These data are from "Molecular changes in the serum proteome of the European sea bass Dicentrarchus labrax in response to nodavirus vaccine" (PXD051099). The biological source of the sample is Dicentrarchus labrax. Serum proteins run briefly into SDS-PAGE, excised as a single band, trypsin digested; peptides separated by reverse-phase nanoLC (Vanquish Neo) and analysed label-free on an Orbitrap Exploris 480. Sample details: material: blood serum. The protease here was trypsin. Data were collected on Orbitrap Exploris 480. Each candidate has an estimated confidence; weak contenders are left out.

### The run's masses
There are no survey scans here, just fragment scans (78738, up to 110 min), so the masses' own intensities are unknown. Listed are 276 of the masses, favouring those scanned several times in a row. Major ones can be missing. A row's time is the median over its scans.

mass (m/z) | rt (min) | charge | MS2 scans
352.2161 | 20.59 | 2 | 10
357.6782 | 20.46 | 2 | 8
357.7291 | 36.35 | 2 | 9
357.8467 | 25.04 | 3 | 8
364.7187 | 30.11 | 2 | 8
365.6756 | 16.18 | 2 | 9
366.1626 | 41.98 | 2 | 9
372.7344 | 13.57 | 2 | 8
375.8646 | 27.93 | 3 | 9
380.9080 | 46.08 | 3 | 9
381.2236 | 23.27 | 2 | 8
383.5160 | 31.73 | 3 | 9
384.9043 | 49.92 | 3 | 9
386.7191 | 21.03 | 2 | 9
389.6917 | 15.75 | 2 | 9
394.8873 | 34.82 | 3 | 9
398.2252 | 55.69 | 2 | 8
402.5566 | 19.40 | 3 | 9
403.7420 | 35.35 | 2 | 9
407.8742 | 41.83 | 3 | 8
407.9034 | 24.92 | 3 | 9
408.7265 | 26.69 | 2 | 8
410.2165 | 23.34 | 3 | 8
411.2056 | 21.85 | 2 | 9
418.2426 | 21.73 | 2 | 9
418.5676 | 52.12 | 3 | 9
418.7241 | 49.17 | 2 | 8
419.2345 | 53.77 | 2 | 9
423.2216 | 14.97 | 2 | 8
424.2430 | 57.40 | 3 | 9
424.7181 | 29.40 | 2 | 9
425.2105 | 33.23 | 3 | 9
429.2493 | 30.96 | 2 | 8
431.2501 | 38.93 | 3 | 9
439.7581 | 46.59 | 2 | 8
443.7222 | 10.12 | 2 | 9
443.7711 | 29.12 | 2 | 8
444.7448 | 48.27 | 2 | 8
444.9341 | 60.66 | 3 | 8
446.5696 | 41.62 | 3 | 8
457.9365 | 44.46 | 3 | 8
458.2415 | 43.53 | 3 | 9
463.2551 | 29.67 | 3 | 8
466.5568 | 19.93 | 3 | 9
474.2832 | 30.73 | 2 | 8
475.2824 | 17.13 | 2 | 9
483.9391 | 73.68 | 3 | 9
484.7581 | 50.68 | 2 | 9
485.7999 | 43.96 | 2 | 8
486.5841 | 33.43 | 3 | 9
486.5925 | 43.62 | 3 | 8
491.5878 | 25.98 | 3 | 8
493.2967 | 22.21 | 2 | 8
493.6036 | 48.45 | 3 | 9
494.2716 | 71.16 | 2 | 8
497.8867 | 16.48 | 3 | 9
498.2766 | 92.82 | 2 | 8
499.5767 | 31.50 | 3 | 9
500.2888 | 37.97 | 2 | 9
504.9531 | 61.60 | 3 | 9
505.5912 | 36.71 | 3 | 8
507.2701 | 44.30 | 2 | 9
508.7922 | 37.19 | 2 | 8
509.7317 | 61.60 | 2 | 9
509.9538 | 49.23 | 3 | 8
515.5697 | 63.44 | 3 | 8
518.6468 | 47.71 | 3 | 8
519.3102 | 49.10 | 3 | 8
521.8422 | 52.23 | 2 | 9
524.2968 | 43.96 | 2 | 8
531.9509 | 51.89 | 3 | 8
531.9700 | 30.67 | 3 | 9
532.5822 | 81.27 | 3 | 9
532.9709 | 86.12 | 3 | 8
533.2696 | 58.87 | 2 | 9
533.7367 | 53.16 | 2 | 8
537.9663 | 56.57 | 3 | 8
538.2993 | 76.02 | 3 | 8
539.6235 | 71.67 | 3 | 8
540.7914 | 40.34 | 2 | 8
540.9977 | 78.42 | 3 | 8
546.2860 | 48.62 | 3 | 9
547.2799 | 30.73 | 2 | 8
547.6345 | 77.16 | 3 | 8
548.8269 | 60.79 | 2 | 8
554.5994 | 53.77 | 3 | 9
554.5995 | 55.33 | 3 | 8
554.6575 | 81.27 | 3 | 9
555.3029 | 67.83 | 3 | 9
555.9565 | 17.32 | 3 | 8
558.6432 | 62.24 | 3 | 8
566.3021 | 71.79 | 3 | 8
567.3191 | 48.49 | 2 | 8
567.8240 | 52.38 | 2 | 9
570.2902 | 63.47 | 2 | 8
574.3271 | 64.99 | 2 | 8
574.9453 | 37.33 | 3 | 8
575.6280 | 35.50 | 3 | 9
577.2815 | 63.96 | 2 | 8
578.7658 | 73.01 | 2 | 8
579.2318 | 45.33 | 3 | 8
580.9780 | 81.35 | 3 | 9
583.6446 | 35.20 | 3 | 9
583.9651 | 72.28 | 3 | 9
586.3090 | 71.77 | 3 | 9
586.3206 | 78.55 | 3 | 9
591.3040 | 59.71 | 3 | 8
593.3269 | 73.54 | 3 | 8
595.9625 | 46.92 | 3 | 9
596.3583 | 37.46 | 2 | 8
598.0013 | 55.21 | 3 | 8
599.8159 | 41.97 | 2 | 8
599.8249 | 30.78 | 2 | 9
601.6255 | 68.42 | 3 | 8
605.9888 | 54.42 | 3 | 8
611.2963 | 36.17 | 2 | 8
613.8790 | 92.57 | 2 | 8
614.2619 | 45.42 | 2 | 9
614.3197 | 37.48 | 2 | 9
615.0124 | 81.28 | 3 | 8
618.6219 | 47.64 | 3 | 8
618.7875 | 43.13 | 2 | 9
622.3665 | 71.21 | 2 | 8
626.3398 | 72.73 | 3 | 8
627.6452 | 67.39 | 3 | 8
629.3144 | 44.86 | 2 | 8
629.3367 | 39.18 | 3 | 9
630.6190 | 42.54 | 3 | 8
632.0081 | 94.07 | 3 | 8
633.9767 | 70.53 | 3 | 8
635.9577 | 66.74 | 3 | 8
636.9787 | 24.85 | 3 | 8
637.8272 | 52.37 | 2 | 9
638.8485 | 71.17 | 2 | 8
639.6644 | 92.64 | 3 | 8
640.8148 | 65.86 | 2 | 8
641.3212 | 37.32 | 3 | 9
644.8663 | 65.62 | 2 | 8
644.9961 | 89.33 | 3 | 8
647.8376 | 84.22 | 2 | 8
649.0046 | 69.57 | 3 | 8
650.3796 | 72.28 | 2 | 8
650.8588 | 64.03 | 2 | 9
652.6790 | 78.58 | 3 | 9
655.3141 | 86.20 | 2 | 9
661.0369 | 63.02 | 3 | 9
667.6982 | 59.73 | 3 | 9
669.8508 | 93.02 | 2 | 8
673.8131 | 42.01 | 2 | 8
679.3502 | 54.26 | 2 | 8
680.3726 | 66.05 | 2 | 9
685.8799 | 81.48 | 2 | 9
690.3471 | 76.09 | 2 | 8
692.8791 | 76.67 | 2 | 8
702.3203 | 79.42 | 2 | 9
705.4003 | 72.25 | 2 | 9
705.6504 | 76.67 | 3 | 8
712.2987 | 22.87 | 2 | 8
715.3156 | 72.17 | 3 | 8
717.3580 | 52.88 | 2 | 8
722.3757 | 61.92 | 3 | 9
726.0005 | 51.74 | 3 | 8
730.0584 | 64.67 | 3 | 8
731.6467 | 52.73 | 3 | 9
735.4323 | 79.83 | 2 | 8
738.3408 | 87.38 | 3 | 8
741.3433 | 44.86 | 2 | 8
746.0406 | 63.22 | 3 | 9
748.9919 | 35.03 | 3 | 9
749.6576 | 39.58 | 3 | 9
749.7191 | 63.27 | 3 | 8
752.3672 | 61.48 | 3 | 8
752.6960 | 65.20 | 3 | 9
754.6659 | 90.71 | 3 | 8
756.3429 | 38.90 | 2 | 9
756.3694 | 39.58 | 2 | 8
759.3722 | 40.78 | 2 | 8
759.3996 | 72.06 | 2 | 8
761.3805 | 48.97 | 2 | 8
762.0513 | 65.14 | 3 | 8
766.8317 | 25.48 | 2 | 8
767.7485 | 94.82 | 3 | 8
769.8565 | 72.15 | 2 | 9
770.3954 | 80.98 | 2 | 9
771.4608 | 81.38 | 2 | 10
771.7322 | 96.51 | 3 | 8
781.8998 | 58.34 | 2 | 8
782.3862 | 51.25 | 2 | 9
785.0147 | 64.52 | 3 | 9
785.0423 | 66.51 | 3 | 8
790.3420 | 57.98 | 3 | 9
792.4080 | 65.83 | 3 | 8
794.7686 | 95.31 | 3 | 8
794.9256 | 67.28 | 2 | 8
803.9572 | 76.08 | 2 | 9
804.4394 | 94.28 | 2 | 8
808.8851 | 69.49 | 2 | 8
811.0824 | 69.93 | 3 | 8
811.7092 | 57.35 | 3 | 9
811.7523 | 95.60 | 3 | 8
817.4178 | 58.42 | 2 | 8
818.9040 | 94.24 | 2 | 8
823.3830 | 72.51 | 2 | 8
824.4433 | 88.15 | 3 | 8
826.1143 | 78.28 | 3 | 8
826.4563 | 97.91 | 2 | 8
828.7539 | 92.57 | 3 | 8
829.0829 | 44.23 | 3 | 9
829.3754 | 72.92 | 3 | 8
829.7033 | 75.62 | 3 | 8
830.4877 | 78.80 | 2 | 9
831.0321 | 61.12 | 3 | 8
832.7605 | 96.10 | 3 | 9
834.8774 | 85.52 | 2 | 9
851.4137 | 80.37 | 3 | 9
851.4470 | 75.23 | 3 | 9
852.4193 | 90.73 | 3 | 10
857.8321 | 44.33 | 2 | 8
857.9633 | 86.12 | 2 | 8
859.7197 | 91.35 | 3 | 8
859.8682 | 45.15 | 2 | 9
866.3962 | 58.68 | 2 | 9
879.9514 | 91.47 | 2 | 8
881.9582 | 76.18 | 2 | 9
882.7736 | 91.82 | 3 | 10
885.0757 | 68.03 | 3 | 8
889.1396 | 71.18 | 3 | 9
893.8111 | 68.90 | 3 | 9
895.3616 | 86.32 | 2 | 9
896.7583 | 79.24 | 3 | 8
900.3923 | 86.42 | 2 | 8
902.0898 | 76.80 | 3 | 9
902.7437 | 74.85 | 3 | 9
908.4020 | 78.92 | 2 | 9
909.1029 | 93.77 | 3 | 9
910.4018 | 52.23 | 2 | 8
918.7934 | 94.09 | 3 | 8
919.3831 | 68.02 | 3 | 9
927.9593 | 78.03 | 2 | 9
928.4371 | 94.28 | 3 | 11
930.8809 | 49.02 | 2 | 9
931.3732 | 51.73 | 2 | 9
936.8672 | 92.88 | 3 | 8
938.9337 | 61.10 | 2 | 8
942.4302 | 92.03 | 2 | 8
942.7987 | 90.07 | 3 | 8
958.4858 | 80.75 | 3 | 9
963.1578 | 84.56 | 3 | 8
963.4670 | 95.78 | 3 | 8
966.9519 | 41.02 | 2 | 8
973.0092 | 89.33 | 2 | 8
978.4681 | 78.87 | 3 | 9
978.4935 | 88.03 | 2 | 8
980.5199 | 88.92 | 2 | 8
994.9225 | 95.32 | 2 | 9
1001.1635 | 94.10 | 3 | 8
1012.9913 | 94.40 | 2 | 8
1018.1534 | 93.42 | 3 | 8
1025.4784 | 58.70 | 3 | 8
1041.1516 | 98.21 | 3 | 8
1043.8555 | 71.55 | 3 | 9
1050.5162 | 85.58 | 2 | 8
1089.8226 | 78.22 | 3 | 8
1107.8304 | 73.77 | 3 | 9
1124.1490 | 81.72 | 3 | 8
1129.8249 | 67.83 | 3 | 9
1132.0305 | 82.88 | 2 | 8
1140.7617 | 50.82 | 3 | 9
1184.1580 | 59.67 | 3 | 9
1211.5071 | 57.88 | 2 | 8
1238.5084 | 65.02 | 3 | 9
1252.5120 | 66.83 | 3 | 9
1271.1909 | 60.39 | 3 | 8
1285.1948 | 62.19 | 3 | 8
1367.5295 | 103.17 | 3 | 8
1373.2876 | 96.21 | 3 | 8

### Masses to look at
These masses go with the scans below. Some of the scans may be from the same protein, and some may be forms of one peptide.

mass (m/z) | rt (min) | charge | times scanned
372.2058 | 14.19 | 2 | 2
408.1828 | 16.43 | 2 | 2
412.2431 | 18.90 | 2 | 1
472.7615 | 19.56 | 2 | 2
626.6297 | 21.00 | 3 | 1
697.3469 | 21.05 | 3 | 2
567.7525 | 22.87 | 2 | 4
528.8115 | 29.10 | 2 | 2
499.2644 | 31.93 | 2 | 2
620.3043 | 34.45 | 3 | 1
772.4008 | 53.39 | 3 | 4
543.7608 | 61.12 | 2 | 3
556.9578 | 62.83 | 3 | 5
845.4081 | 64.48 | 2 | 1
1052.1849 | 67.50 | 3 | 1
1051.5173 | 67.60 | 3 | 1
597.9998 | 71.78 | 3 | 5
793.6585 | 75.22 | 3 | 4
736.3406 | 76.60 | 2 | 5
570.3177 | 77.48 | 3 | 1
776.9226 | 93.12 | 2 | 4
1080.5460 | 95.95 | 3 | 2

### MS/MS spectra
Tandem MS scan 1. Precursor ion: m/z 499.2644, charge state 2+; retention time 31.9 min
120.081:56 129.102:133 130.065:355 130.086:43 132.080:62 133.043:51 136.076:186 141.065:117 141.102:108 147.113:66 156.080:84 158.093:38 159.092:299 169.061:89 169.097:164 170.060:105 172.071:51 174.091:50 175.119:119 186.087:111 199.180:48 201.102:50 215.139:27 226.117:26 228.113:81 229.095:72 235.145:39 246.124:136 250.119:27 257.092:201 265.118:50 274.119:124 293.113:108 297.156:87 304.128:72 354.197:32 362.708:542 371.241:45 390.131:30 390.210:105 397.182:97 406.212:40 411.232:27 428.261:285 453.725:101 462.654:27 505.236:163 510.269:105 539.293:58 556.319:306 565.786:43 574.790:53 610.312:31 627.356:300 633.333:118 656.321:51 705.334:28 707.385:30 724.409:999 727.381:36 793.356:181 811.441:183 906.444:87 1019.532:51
Sequences that fit:
#1 WSPAQGPVR	confident
Protein: Fibronectin (fn1b, A0A8C4HY70)
Labelled peaks: internal-PA-28 = 141.102, y1-17 = 158.093, Imm-W = 159.092, internal-PA = 169.097, y1 = 175.119, a2 = 246.124, b2 = 274.119, internal-PAQ = 297.156, y7-17^2 = 354.197, y7^2 = 362.708, y3 = 371.241, y4-17 = 411.232, y4 = 428.261, y5-17 = 539.293, y5 = 556.319, y6 = 627.356, y7-17 = 707.385, y7 = 724.409, y8 = 811.441
Likely also present: ANYELLC[Carbamidomethyl]KDNTR/3 at m/z 499.58, with b2 = 186.087, y3 = 390.210, y4 = 505.236, y5 = 633.333, y6 = 793.356, y7 = 906.444, y8 = 1019.532

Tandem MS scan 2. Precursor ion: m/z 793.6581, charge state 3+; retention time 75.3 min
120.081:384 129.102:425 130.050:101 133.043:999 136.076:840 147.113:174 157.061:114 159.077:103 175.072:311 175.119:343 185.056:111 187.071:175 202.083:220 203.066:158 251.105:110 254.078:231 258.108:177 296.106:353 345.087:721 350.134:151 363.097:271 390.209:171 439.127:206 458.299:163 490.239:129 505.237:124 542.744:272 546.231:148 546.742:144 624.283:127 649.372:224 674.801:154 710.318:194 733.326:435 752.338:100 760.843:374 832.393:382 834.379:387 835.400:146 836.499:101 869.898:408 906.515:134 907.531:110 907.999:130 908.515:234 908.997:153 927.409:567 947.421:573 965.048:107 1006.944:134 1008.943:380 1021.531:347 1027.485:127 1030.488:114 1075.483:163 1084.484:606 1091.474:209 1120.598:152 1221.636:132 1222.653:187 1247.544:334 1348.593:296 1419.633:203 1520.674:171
Sequences that fit:
#1 DSC[Carbamidomethyl]YDAFTATYHDVGGEWER	confident
Protein: Fibronectin (fn1b, A0A8C4HY70)
Labelled peaks: Imm-F = 120.081, Imm-C(cam) = 133.043, Imm-Y = 136.076, internal-DA-28 = 159.077, a2 = 175.072, y1 = 175.119, b2-18 = 185.056, internal-DA = 187.071, b2 = 203.066, b3-18 = 345.087, internal-YDA = 350.134, b3 = 363.097, internal-C[Carbamidomethyl]YD = 439.127, y3 = 490.239, y9^2 = 542.744, y10^2 = 624.283, y11^2 = 674.801, y12^2 = 710.318, y6 = 733.326, y13-17^2 = 752.338, y13^2 = 760.843, y7 = 832.393, y14^2 = 834.379, y15^2 = 869.898, y16^2 = 927.409, y8 = 947.421, y17^2 = 1008.943, y9 = 1084.484, y10 = 1247.544, y11 = 1348.593, y12 = 1419.633, y13 = 1520.674

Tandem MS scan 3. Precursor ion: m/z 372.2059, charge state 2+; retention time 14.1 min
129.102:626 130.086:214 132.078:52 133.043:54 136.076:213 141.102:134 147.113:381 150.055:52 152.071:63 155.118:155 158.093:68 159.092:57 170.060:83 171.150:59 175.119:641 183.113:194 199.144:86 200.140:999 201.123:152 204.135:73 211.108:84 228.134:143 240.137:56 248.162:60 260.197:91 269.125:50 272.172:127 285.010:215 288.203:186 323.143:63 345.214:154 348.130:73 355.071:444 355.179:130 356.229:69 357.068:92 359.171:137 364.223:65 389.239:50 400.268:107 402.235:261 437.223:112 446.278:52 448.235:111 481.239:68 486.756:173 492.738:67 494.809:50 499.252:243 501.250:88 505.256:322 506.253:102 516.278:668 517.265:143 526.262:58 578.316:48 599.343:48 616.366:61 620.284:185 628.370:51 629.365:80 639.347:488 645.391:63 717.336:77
Sequences that fit:
#1 NINGPTK	confident
Protein: Fibronectin (fn1b, A0A8C4HY70)
Labelled peaks: y1-18 = 129.102, y1-17 = 130.086, y1 = 147.113, a2 = 200.140, b2-17 = 211.108, b2 = 228.134, y2 = 248.162, internal-NGP = 269.125, y3 = 345.214, y4 = 402.235, y5-17 = 499.252, y5 = 516.278, y6 = 629.365
Likely also present: NQRPDGC[Carbamidomethyl]IR/3 at m/z 372.52, with y1 = 175.119, y2 = 288.203, y3 = 448.235, y4 = 505.256, y5 = 620.284, y6 = 717.336

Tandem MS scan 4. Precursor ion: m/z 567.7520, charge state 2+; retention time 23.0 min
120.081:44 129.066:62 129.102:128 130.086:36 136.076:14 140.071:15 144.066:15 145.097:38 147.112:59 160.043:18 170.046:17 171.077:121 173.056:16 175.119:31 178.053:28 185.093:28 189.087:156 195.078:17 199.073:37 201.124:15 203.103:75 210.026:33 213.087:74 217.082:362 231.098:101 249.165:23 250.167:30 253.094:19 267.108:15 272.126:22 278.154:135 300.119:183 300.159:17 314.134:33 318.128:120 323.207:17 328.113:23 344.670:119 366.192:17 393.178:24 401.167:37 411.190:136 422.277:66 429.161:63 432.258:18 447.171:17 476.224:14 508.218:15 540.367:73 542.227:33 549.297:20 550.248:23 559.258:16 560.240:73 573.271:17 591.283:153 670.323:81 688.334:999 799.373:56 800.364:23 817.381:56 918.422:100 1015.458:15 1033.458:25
Sequences that fit:
#1 TDTEPPTDMK	confident
Protein: Fibronectin (fn1b, A0A8C4HY70)
Labelled peaks: y1-18 = 129.102, y1-17 = 130.086, y1 = 147.112, a2 = 189.087, b2-18 = 199.073, internal-TE-28 = 203.103, internal-TE-18 = 213.087, b2 = 217.082, internal-TE = 231.098, y2 = 278.154, b3-18 = 300.119, internal-PTD = 314.134, b3 = 318.128, y6^2 = 344.670, y3 = 393.178, internal-PPTD = 411.190, b4-18 = 429.161, b4 = 447.171, y4-18 = 476.224, y9-18^2 = 508.218, internal-PPTDM = 542.227, y5-18 = 573.271, y5 = 591.283, y6-18 = 670.323, y6 = 688.334, y7-18 = 799.373, y7-17 = 800.364, y7 = 817.381, y8 = 918.422, y9 = 1033.458

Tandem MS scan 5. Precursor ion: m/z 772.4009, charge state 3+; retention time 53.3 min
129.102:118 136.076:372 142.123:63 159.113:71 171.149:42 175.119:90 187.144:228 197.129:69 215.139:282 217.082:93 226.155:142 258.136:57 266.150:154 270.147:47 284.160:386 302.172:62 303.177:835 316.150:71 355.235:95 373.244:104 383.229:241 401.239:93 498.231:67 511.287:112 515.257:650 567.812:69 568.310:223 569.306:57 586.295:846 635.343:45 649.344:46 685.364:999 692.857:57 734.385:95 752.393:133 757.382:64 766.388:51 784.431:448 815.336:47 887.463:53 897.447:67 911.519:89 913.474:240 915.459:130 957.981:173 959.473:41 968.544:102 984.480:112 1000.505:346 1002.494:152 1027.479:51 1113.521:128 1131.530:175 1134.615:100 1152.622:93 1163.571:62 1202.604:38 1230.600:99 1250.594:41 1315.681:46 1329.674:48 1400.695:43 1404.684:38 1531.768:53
Sequences that fit:
#1 ITSVPKN[Deamidated]GLGPSYSEVVAPDQR	fairly confident
Protein: Fibronectin (fn1b, A0A8C4HY70)
Labelled peaks: Imm-Y = 136.076, y1 = 175.119, a2 = 187.144, b2-18 = 197.129, b2 = 215.139, internal-SE = 217.082, internal-PK = 226.155, y4^2 = 258.136, b3-18 = 284.160, b3 = 302.172, y2 = 303.177, internal-SEV = 316.150, a4 = 373.244, b4-18 = 383.229, b4 = 401.239, y4-17 = 498.231, internal-PKN[Deamidated]GL = 511.287, y4 = 515.257, b12-18^2 = 567.812, internal-PKN[Deamidated]GLG = 568.310, y5 = 586.295, b13-18^2 = 649.344, y6 = 685.364, b14-18^2 = 692.857, b15-18^2 = 757.382, b15^2 = 766.388, y7 = 784.431, b9 = 911.519, y8 = 913.474, y18^2 = 957.981, b10 = 968.544, y9 = 1000.505, b12-18 = 1134.615, b12 = 1152.622, y10 = 1163.571, y11 = 1250.594, b13 = 1315.681, y13 = 1404.684, b15 = 1531.768

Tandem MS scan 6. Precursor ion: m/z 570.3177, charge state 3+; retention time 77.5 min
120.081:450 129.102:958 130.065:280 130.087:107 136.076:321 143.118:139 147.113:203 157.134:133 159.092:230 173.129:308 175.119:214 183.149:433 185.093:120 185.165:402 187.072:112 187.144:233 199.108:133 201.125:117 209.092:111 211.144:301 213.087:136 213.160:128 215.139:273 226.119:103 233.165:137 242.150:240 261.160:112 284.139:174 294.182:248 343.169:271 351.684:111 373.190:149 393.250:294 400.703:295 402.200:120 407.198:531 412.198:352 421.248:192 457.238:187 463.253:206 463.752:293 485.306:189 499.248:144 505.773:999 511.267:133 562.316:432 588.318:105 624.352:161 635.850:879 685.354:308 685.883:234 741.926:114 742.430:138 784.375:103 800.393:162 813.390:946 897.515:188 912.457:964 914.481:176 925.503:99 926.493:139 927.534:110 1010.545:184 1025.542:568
Sequences that fit:
#1 EPLVFLPLPDAEGRR	confident
Protein: Fibronectin (fn1b, A0A8C4HY70)
Labelled peaks: Imm-F = 120.081, y1 = 175.119, a2 = 199.108, b2-18 = 209.092, y6-18^2 = 343.169, y7^2 = 400.703, b4-18 = 421.248, y8^2 = 457.238, y9^2 = 505.773, y10^2 = 562.316, y5 = 588.318, y11^2 = 635.850, y13^2 = 741.926, y13^2 isotope = 742.430, y7 = 800.393, y9 = 1010.545

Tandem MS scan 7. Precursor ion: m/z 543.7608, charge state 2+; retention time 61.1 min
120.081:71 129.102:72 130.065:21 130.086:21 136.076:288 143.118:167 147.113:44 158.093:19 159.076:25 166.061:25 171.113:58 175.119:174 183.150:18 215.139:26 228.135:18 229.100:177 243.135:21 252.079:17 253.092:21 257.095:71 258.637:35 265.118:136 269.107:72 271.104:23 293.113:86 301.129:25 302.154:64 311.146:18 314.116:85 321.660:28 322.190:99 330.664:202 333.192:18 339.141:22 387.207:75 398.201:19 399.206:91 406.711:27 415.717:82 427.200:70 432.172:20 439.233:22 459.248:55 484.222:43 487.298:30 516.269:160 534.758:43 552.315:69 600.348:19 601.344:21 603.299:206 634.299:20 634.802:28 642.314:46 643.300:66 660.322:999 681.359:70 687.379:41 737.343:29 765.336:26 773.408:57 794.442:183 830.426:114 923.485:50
Sequences that fit:
#1 C[Pyro-carbamidomethyl]LGLGSGHFR	leaning
Protein: Fibronectin (fn1b, A0A8C4HY70), if the peptide is right
Labelled peaks: Imm-F = 120.081, internal-LG-28 = 143.118, y1-17 = 158.093, internal-LG = 171.113, y1 = 175.119, internal-GLG = 228.135, a2 = 229.100, b2 = 257.095, y5^2 = 302.154, b3 = 314.116, y6-18^2 = 321.660, y2 = 322.190, y6^2 = 330.664, internal-GSGH = 339.141, y7^2 = 387.207, a4 = 399.206, y8-18^2 = 406.711, y8^2 = 415.717, b4 = 427.200, y3 = 459.248, b5 = 484.222, y4 = 516.269, precursor-18^2 = 534.758, y5 = 603.299, y6-18 = 642.314, y6-17 = 643.300, y6 = 660.322, a8 = 737.343, b8 = 765.336, y7 = 773.408, y8 = 830.426

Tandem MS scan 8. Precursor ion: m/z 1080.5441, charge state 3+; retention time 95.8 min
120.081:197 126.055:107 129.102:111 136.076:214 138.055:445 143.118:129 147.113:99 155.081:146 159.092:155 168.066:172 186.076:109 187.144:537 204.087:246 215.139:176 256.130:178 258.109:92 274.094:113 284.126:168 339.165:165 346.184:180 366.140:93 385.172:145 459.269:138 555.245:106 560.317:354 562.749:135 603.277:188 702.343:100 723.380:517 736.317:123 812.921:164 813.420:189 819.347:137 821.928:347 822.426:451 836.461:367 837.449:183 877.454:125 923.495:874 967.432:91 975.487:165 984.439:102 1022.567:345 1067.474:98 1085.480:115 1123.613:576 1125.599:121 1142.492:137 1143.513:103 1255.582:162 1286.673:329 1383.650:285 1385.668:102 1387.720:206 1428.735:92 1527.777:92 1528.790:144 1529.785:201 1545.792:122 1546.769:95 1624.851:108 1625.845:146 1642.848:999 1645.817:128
Sequences that fit:
#1 TIPGETSTYTFTGLQPGTTYTVSLYTLNGR	fairly confident
Protein: Fibronectin (fn1b, A0A8C4HY70)
Labelled peaks: Imm-F = 120.081, Imm-Y = 136.076, internal-PG = 155.081, a2 = 187.144, b2 = 215.139, internal-PGT = 256.130, internal-PGE = 284.126, y3 = 346.184, internal-PGET = 385.172, y4 = 459.269, y5 = 560.317, y6 = 723.380, y15-18^2 = 812.921, y15-17^2 = 813.420, y15^2 = 821.928, y15^2 isotope = 822.426, y7 = 836.461, y8 = 923.495, y9 = 1022.567, y10 = 1123.613, y11 = 1286.673, y12 = 1387.720, y14-18 = 1527.777, y14-18 isotope = 1528.790, y14-18 2nd isotope = 1529.785, y14 = 1545.792, y15-18 = 1624.851, y15-18 isotope = 1625.845, y15 = 1642.848

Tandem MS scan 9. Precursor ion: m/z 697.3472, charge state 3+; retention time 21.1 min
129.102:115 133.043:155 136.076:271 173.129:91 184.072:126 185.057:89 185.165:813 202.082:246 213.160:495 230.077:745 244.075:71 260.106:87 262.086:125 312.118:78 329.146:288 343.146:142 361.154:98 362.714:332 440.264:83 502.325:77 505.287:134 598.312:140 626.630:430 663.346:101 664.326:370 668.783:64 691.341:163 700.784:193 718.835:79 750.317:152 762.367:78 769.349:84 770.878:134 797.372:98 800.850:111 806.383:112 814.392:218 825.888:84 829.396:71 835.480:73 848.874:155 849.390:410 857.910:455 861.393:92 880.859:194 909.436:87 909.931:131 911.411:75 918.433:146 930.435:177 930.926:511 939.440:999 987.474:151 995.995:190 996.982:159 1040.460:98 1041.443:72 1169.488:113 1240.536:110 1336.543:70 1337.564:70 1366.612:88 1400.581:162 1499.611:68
Sequences that fit:
#1 VLYSSSEEGEREQRPAPR	confident
Protein: Fibronectin (fn1b, A0A8C4HY70)
Labelled peaks: Imm-Y = 136.076, a2 = 185.165, b2 = 213.160, y6^2 = 362.714, y4 = 440.264, y8^2 = 505.287, y10^2 = 598.312, y16^3 = 626.630, y17^3 = 664.326, precursor-18^3 = 691.341, y13-17^2 = 762.367, y13^2 = 770.878, y14^2 = 814.392, b14^2 = 825.888, y15-17^2 = 849.390, y15^2 = 857.910, b16^2 = 909.931, y16-18^2 = 930.435, y16-17^2 = 930.926, y16^2 = 939.440, y17-17^2 = 987.474, b12 = 1366.612
Likely also present: NDVC[Carbamidomethyl]TVC[Carbamidomethyl]AEENC[Carbamidomethyl]SM[Oxidation]QKK/3 at m/z 696.95, with b2 = 230.077, b3 = 329.146, y7 = 911.411, y9 = 1169.488, y10 = 1240.536

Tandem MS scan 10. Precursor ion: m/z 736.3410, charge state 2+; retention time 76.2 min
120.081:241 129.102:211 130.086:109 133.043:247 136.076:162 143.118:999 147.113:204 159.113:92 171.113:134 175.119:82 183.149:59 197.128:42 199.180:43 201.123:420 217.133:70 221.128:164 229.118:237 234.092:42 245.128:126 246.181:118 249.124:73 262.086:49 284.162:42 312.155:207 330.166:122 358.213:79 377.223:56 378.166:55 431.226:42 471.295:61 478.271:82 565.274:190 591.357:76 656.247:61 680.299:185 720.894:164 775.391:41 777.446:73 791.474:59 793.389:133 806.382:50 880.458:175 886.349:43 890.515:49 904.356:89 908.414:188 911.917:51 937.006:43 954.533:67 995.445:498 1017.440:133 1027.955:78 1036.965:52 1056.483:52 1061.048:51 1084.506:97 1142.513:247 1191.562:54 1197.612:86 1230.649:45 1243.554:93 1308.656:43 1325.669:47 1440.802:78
Sequences that fit:
#1 DLTFSDIDATSMR	confident
Protein: Fibronectin (fn1b, A0A8C4HY70)
Labelled peaks: Imm-F = 120.081, y1 = 175.119, a2 = 201.123, b2 = 229.118, b3-18 = 312.155, b3 = 330.166, y5 = 565.274, y6 = 680.299, y7 = 793.389, y8 = 908.414, y9 = 995.445, y10 = 1142.513, y11 = 1243.554

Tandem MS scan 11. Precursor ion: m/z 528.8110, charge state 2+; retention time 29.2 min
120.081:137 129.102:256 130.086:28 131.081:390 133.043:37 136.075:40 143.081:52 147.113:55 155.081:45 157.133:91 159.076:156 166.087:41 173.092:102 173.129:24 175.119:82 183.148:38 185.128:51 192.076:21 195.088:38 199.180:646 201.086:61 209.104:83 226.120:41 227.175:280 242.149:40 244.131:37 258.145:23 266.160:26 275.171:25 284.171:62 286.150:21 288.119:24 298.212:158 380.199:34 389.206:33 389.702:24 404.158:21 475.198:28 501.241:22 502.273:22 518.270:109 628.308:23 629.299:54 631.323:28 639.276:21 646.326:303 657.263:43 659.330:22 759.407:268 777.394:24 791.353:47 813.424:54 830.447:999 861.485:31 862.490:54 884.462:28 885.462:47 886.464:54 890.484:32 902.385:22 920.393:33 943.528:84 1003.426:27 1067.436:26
Sequences that fit:
#1 IIAIQNTQR	confident
Protein: Fibronectin (fn1b, A0A8C4HY70)
Labelled peaks: internal-IA-28 = 157.133, y1 = 175.119, internal-IA = 185.128, a2 = 199.180, b2 = 227.175, internal-IQ = 242.149, y2-17 = 286.150, b3 = 298.212, y4-17 = 501.241, y4 = 518.270, y5-17 = 629.299, y5 = 646.326, y6 = 759.407, y7-17 = 813.424, y7 = 830.447, y8 = 943.528

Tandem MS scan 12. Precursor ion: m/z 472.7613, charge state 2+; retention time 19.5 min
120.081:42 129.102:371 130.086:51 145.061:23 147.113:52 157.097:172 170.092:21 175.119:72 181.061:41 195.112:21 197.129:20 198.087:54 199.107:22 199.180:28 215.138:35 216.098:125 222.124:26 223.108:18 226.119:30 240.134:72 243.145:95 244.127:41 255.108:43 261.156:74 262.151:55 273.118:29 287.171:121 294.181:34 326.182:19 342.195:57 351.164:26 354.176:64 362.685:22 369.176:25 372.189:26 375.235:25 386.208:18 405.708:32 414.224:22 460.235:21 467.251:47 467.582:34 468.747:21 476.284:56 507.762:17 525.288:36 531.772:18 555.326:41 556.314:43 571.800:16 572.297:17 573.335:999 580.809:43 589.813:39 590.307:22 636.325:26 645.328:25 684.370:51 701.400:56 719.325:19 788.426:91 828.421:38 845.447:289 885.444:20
Sequences that fit:
#1 VGSQPTISR	confident
Protein: Fibronectin (fn1b, A0A8C4HY70)
Labelled peaks: a2 = 129.102, internal-GS = 145.061, b2 = 157.097, y1 = 175.119, internal-TI-18 = 197.129, internal-SQ-18 = 198.087, internal-PT = 199.107, internal-TI = 215.138, internal-SQ = 216.098, b3-18 = 226.119, b3 = 244.127, internal-GSQ-18 = 255.108, y2 = 262.151, internal-GSQ = 273.118, y5^2 = 287.171, y6-18^2 = 342.195, b4-18 = 354.176, b4 = 372.189, y3 = 375.235, y7-17^2 = 386.208, y8-18^2 = 414.224, y4 = 476.284, y5-18 = 555.326, y5-17 = 556.314, y5 = 573.335, y6-17 = 684.370, y6 = 701.400, y7 = 788.426, y8-17 = 828.421, y8 = 845.447

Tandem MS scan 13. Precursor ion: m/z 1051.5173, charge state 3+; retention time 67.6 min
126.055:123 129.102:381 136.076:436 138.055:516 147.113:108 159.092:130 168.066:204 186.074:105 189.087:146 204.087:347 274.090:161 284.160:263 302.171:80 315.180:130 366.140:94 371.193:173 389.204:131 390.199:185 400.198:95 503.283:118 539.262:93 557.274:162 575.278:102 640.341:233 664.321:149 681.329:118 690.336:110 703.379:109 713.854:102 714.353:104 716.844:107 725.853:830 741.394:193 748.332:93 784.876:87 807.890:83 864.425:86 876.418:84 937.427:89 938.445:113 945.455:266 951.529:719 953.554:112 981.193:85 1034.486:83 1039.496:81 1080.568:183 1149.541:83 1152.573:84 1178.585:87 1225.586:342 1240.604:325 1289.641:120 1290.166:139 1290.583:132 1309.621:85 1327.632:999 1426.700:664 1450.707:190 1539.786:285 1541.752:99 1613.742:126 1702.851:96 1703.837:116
Sequences that fit:
#1 TSISWKPYSQSNAYLVSC[Carbamidomethyl]EPLTHLNEK	confident
Protein: Fibronectin (fn1b, A0A8C4HY70)
Labelled peaks: y1-18 = 129.102, Imm-Y = 136.076, y1 = 147.113, Imm-W = 159.092, b2 = 189.087, b3-18 = 284.160, b3 = 302.171, internal-WK = 315.180, b4 = 389.204, y3 = 390.199, y4 = 503.283, b5-18 = 557.274, b5 = 575.278, y5 = 640.341, y11^2 = 664.321, b12-18^2 = 681.329, b12^2 = 690.336, b6 = 703.379, y12^2 = 713.854, y12^2 isotope = 714.353, b13-18^2 = 716.844, b13^2 = 725.853, y6 = 741.394, y8 = 951.529, y9 = 1080.568, b10 = 1178.585, y21^2 = 1225.586, y10 = 1240.604, y22^2 = 1289.641, y11-18 = 1309.621, y11 = 1327.632, y12 = 1426.700, b13 = 1450.707, y13 = 1539.786, y14 = 1702.851

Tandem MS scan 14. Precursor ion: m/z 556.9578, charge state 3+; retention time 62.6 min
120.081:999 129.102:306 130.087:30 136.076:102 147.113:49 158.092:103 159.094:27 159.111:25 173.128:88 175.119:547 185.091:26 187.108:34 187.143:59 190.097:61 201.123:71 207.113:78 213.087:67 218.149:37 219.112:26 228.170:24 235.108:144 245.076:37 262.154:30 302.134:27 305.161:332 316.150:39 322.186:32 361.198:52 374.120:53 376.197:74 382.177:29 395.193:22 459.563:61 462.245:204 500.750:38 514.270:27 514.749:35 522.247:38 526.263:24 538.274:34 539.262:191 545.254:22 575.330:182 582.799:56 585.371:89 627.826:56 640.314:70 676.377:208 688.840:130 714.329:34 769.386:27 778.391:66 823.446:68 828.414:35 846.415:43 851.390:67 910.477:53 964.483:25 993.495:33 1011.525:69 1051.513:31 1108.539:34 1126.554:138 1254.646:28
Sequences that fit:
#1 ISDVKDTSFTLTWR	confident
Protein: Fibronectin (fn1b, A0A8C4HY70)
Labelled peaks: Imm-F = 120.081, y1-17 = 158.092, Imm-W = 159.094, a2 = 173.128, y1 = 175.119, b2 = 201.123, internal-SF-28 = 207.113, internal-VK = 228.170, internal-SF = 235.108, internal-SDV = 302.134, b3 = 316.150, y2 = 361.198, y3 = 462.245, b10-17^2 = 539.262, y4 = 575.330, y10^2 = 627.826, y5 = 676.377, y13-18^2 = 769.386, y13^2 = 778.391, y6 = 823.446, b8-18 = 828.414, b8 = 846.415, y7 = 910.477, b9 = 993.495, y8 = 1011.525, y9-18 = 1108.539, y9 = 1126.554, y10 = 1254.646

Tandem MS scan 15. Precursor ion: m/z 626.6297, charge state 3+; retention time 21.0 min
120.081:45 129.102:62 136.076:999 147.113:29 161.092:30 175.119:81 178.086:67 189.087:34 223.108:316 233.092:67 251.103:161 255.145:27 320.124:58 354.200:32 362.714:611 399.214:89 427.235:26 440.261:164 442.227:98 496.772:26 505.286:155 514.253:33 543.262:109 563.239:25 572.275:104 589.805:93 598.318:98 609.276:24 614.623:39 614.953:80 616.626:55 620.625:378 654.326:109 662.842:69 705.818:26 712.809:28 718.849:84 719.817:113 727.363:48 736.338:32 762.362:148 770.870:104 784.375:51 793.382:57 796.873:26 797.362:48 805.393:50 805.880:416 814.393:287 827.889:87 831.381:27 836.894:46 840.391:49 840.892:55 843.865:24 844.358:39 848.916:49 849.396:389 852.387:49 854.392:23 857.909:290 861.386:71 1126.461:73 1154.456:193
Compared with scan 9, this peptide measures about 212.15 Da lighter. Recurring here: scan 9's y4, y6^2, y8^2, y10^2, y13^2, y14^2 and y15^2. Shifted by that mass, divided by the ion's charge: scan 9's b12 to 1154.456 (b10 here), b14^2 to 719.817 (b12^2 here).
Sequences that fit:
#1 YSSSEEGEREQRPAPR	confident
Protein: Fibronectin (fn1b, A0A8C4HY70)
Labelled peaks: Imm-Y = 136.076, y1 = 175.119, a2 = 223.108, b2-18 = 233.092, b2 = 251.103, y2-17 = 255.145, b3-18 = 320.124, y6-17^2 = 354.200, y6^2 = 362.714, y7^2 = 427.235, y4 = 440.261, y8-17^2 = 496.772, y8^2 = 505.286, y13^3 = 514.253, y14^3 = 543.262, y15^3 = 572.275, y10-17^2 = 589.805, y10^2 = 598.318, precursor-18^3 = 620.625, y11-17^2 = 654.326, y11^2 = 662.842, y12-17^2 = 718.849, b12^2 = 719.817, y12^2 = 727.363, y13-17^2 = 762.362, y13^2 = 770.870, y14-18^2 = 805.393, y14-17^2 = 805.880, y14^2 = 814.393, b15-17^2 = 843.865, y15-17^2 = 849.396, b15^2 = 852.387, y15^2 = 857.909, a10 = 1126.461, b10 = 1154.456

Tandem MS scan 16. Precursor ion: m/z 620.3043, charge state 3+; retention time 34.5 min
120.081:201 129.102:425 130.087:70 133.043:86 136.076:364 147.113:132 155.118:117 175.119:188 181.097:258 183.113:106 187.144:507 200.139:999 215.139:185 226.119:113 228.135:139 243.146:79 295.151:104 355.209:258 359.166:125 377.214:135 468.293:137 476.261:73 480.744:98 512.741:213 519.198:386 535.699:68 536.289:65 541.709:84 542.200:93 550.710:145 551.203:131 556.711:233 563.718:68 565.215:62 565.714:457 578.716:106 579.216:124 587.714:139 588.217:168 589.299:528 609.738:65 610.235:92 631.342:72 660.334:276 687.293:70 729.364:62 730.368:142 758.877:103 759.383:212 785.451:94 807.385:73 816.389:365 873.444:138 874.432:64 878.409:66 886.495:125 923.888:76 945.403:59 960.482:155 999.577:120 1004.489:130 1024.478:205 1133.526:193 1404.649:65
Sequences that fit:
#1 NIN[Deamidated]GPTKEMNVAPDTTR	confident
Protein: Fibronectin (fn1b, A0A8C4HY70)
Labelled peaks: y1 = 175.119, a2 = 200.139, b2 = 228.135, y5^2 = 295.151, y3 = 377.214, y5 = 589.299, y6 = 660.334, y13^2 = 730.368, y14^2 = 758.877, y15-18^2 = 807.385, y15^2 = 816.389, y8 = 873.444, y9 = 1004.489, y10 = 1133.526

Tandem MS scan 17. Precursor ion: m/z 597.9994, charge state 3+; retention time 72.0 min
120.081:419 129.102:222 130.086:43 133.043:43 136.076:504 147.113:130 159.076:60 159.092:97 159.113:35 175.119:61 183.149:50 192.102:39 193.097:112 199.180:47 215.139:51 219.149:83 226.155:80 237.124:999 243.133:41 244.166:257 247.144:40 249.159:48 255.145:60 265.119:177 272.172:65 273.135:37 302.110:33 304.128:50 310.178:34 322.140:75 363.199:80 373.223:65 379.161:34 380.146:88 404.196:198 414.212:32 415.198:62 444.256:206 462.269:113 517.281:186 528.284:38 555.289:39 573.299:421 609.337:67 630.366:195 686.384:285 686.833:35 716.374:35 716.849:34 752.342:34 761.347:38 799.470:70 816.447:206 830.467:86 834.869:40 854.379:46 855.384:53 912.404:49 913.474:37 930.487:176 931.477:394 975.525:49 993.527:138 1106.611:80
Sequences that fit:
#1 SKIETITGYLIEATPR	confident
Protein: Fibronectin (fn1b, A0A8C4HY70)
Labelled peaks: Imm-Y = 136.076, y1 = 175.119, y2-17 = 255.145, y2 = 272.172, internal-TGY-18 = 304.128, internal-TGY = 322.140, y3 = 373.223, y4 = 444.256, y5-18 = 555.289, y5 = 573.299, y6 = 686.384, y7 = 799.470, b8 = 830.467, b9-18 = 975.525, b9 = 993.527, b10 = 1106.611
Likely also present: TYNWLLC[Carbamidomethyl]PK/2 at m/z 597.80, with y1 = 147.113, y2 = 244.166, b2 = 265.119, b3 = 379.161, y3 = 404.196, y4 = 517.281, y5 = 630.366, y6 = 816.447, y7 = 930.487

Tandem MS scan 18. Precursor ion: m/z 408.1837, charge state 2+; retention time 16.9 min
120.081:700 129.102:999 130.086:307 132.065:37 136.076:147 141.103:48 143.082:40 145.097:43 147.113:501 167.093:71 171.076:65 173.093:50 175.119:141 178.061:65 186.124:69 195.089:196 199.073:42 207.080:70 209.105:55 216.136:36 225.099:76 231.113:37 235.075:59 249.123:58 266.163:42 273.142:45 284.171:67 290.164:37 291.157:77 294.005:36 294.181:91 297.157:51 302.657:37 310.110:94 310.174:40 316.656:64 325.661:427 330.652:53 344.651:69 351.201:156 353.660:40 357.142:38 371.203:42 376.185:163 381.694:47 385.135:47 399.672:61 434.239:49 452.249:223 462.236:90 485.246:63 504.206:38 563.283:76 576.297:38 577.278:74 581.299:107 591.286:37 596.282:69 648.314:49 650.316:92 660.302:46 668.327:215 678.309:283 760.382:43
Sequences that fit:
#1 M[Oxidation]SETGFK	confident
Protein: Fibronectin (fn1b, A0A8C4HY70)
Labelled peaks: Imm-F = 120.081, y1-18 = 129.102, y1-17 = 130.086, y1 = 147.113, b2-64 = 171.076, a2 = 207.080, b2 = 235.075, y2 = 294.181, y6-18^2 = 325.661, y3 = 351.201, precursor-64^2 = 376.185, precursor-17^2 = 399.672, y4-18 = 434.239, y4 = 452.249, y5-18 = 563.283, y5 = 581.299, y6-18 = 650.316, y6 = 668.327

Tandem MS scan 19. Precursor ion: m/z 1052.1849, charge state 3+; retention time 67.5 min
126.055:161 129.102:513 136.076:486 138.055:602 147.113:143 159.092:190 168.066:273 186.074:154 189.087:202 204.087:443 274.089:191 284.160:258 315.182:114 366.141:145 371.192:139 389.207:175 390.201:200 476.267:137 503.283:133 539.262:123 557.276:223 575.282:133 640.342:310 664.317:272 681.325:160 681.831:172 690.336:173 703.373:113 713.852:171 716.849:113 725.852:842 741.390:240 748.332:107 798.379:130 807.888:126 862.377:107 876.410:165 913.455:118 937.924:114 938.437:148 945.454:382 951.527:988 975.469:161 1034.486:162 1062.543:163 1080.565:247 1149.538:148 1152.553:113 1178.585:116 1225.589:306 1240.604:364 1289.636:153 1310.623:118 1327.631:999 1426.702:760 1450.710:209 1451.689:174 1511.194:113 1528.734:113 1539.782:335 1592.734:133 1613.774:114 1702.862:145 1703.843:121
Sequences that fit:
#1 TSISWKPYSQSNAYLVSC[Carbamidomethyl]EPLTHLNEK isolated at M+2	confident
Protein: Fibronectin (fn1b, A0A8C4HY70)
Labelled peaks: y1-18 = 129.102, Imm-Y = 136.076, y1 = 147.113, Imm-W = 159.092, b2 = 189.087, b3-18 = 284.160, internal-WK = 315.182, y6^2 = 371.192, b4 = 389.207, y3 = 390.201, y8^2 = 476.267, y4 = 503.283, b5-18 = 557.276, b5 = 575.282, y5 = 640.342, y11^2 = 664.317, b12-18^2 = 681.325, b12-17^2 = 681.831, b12^2 = 690.336, b6 = 703.373, y12^2 = 713.852, b13-18^2 = 716.849, b13^2 = 725.852, y6 = 741.390, b14-18^2 = 798.379, b16^2 = 913.455, y8 = 951.527, y9 = 1080.565, b10 = 1178.585, y21^2 = 1225.589, y10 = 1240.604, y22^2 = 1289.636, y11-17 = 1310.623, y11 = 1327.631, y12 = 1426.702, b13 = 1450.710, y13 = 1539.782, b14 = 1613.774, y14 = 1702.862

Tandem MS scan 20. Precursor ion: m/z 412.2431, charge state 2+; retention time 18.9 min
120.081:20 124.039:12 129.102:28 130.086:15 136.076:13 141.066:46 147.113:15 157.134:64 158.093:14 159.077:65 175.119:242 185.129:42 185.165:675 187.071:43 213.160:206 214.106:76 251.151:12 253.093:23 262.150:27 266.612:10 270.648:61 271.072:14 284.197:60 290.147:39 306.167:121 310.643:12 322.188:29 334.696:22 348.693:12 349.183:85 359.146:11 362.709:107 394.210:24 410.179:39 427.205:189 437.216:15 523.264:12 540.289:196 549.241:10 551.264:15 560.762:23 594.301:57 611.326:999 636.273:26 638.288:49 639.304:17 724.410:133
Sequences that fit:
#1 VIALHDR	confident
Protein: Fibronectin (fn1b, A0A8C4HY70)
Labelled peaks: internal-IA-28 = 157.134, y1-17 = 158.093, y1 = 175.119, internal-IA = 185.129, a2 = 185.165, b2 = 213.160, internal-LH = 251.151, internal-HD = 253.093, y4^2 = 270.648, b3 = 284.197, y2 = 290.147, y5^2 = 306.167, internal-ALH = 322.188, y6^2 = 362.709, y3-17 = 410.179, y3 = 427.205, internal-ALHD = 437.216, y4-17 = 523.264, y4 = 540.289, y5-17 = 594.301, y5 = 611.326, y6 = 724.410

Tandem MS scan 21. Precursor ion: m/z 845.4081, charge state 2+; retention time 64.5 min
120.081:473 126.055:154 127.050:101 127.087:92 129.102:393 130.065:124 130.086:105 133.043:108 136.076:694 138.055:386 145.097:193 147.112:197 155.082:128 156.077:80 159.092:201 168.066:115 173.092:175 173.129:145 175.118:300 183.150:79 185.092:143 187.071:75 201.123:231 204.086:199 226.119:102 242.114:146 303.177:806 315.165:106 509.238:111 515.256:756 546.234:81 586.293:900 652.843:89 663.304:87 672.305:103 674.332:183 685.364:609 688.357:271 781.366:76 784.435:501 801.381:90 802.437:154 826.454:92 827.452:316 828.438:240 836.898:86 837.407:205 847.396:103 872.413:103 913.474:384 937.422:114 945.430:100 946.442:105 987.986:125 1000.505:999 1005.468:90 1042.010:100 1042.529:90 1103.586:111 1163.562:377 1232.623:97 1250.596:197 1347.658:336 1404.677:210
Against scan 5, this peptide measures about 625.38 Da lighter. The peaks in common include scan 5's y5, y6, y7, y8, y9, y10, y11 and y13.
Sequences that fit:
#1 N[Deamidated]GLGPSYSEVVAPDQR	confident
Protein: Fibronectin (fn1b, A0A8C4HY70)
Labelled peaks: internal-GP-28 = 127.087, Imm-Y = 136.076, internal-GP = 155.082, y1 = 175.118, internal-PS = 185.092, internal-GPS = 242.114, y2 = 303.177, b6-18 = 509.238, y4 = 515.256, y5 = 586.293, b7-18 = 672.305, y12^2 = 674.332, y6 = 685.364, y7 = 784.435, precursor-17^2 = 836.898, y8 = 913.474, y9 = 1000.505, y10 = 1163.562, y11 = 1250.596, y12 = 1347.658, y13 = 1404.677

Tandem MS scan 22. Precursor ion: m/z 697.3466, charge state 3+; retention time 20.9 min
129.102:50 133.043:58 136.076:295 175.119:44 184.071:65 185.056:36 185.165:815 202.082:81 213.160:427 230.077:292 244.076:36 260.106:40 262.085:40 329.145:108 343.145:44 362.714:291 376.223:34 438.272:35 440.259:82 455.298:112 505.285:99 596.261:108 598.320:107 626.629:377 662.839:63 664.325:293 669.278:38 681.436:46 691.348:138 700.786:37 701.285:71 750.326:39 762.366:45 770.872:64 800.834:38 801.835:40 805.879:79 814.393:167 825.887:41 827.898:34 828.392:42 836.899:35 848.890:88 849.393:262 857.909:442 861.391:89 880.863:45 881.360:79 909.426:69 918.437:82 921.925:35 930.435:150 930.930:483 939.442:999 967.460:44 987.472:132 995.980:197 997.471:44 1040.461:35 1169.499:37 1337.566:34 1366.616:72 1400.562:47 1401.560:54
Same precursor as scan 9 and at about the same time. Shared peaks include that scan's y8^2, y10^2, y13^2, y14^2, y15^2, y16^2, y16^3 and y17^3.
Sequences that fit:
#1 VLYSSSEEGEREQRPAPR	confident
Protein: Fibronectin (fn1b, A0A8C4HY70)
Labelled peaks: Imm-Y = 136.076, y1 = 175.119, a2 = 185.165, b2 = 213.160, y6^2 = 362.714, b3 = 376.223, y4 = 440.259, y8^2 = 505.285, y10^2 = 598.320, y16^3 = 626.629, y11^2 = 662.839, y17^3 = 664.325, precursor-18^3 = 691.348, y13-17^2 = 762.366, y13^2 = 770.872, y14-17^2 = 805.879, y14^2 = 814.393, b14^2 = 825.887, y15-17^2 = 849.393, y15^2 = 857.909, y16-18^2 = 930.435, y16-17^2 = 930.930, y16^2 = 939.442, y17-17^2 = 987.472, y17^2 = 995.980, b12 = 1366.616

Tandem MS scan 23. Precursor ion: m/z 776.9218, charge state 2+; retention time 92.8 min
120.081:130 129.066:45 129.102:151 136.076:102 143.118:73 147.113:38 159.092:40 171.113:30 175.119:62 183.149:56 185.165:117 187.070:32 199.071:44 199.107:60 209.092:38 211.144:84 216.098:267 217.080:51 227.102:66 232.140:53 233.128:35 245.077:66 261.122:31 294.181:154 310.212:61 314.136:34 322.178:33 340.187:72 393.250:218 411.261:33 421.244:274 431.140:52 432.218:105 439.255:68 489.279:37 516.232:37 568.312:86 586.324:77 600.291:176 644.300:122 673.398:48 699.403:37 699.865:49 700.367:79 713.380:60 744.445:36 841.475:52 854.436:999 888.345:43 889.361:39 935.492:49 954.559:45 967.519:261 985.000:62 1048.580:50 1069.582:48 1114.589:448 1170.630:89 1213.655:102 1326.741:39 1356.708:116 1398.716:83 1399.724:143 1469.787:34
Compared with scan 6, the neutral mass is about 156.10 Da lighter. The peaks in common include scan 6's y1. Moved by the same mass: that scan's y5 to 432.218 (y4 here), y7 to 644.300 (y6 here), y9 to 854.436 (y8 here).
Sequences that fit:
#1 EPLVFLPLPDAEGR	confident
Protein: Fibronectin (fn1b, A0A8C4HY70)
Labelled peaks: Imm-F = 120.081, y1 = 175.119, internal-PL-28 = 183.149, internal-DA = 187.070, a2 = 199.107, b2-18 = 209.092, internal-PL = 211.144, b2 = 227.102, y2 = 232.140, internal-PLV = 310.212, b3-18 = 322.178, b3 = 340.187, a4 = 411.261, b4-18 = 421.244, y4 = 432.218, b4 = 439.255, b5-18 = 568.312, b5 = 586.324, y6 = 644.300, b6 = 699.403, y8 = 854.436, y9 = 967.519, y10 = 1114.589, y11 = 1213.655, y12 = 1326.741

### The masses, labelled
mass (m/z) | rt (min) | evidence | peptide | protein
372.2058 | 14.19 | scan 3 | NINGPTK | fn1b
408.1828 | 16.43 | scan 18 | M[Oxidation]SETGFK | fn1b
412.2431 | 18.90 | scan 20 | VIALHDR | fn1b
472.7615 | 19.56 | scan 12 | VGSQPTISR | fn1b
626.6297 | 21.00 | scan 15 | YSSSEEGEREQRPAPR | fn1b
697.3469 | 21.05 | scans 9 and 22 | VLYSSSEEGEREQRPAPR | fn1b
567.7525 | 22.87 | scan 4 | TDTEPPTDMK | fn1b
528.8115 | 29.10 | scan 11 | IIAIQNTQR | fn1b
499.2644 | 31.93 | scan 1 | WSPAQGPVR | fn1b
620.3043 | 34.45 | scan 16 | NIN[Deamidated]GPTKEMNVAPDTTR | fn1b
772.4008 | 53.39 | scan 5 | ITSVPKN[Deamidated]GLGPSYSEVVAPDQR | fn1b
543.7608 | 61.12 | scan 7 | C[Pyro-carbamidomethyl]LGLGSGHFR (uncertain) | fn1b, if the peptide is right
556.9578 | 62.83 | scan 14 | ISDVKDTSFTLTWR | fn1b
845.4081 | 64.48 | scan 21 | N[Deamidated]GLGPSYSEVVAPDQR | fn1b
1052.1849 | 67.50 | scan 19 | TSISWKPYSQSNAYLVSC[Carbamidomethyl]EPLTHLNEK isolated at M+2 | fn1b
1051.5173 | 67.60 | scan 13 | TSISWKPYSQSNAYLVSC[Carbamidomethyl]EPLTHLNEK | fn1b
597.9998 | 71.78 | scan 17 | SKIETITGYLIEATPR | fn1b
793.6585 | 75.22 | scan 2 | DSC[Carbamidomethyl]YDAFTATYHDVGGEWER | fn1b
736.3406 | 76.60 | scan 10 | DLTFSDIDATSMR | fn1b
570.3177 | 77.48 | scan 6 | EPLVFLPLPDAEGRR | fn1b
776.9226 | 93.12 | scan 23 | EPLVFLPLPDAEGR | fn1b
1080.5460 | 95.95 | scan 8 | TIPGETSTYTFTGLQPGTTYTVSLYTLNGR | fn1b

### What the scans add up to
- Scans 1, 2, 3, 4, 5, 6, 8, 9, 10, 11, 12, 13, 14, 15, 16, 17, 18, 19, 20, 21, 22 and 23: 20 peptides of Fibronectin (fn1b, A0A8C4HY70). These scans cover residues 1530-1539, 1552-1560, 1564-1585, 1628-1640, 1655-1672, 1693-1699, 1751-1767, 1813-1881, 1968-1976, 2063-2077, 2105-2131 and 2190-2216 of its 2368 residues. Scan 7 may belong here too.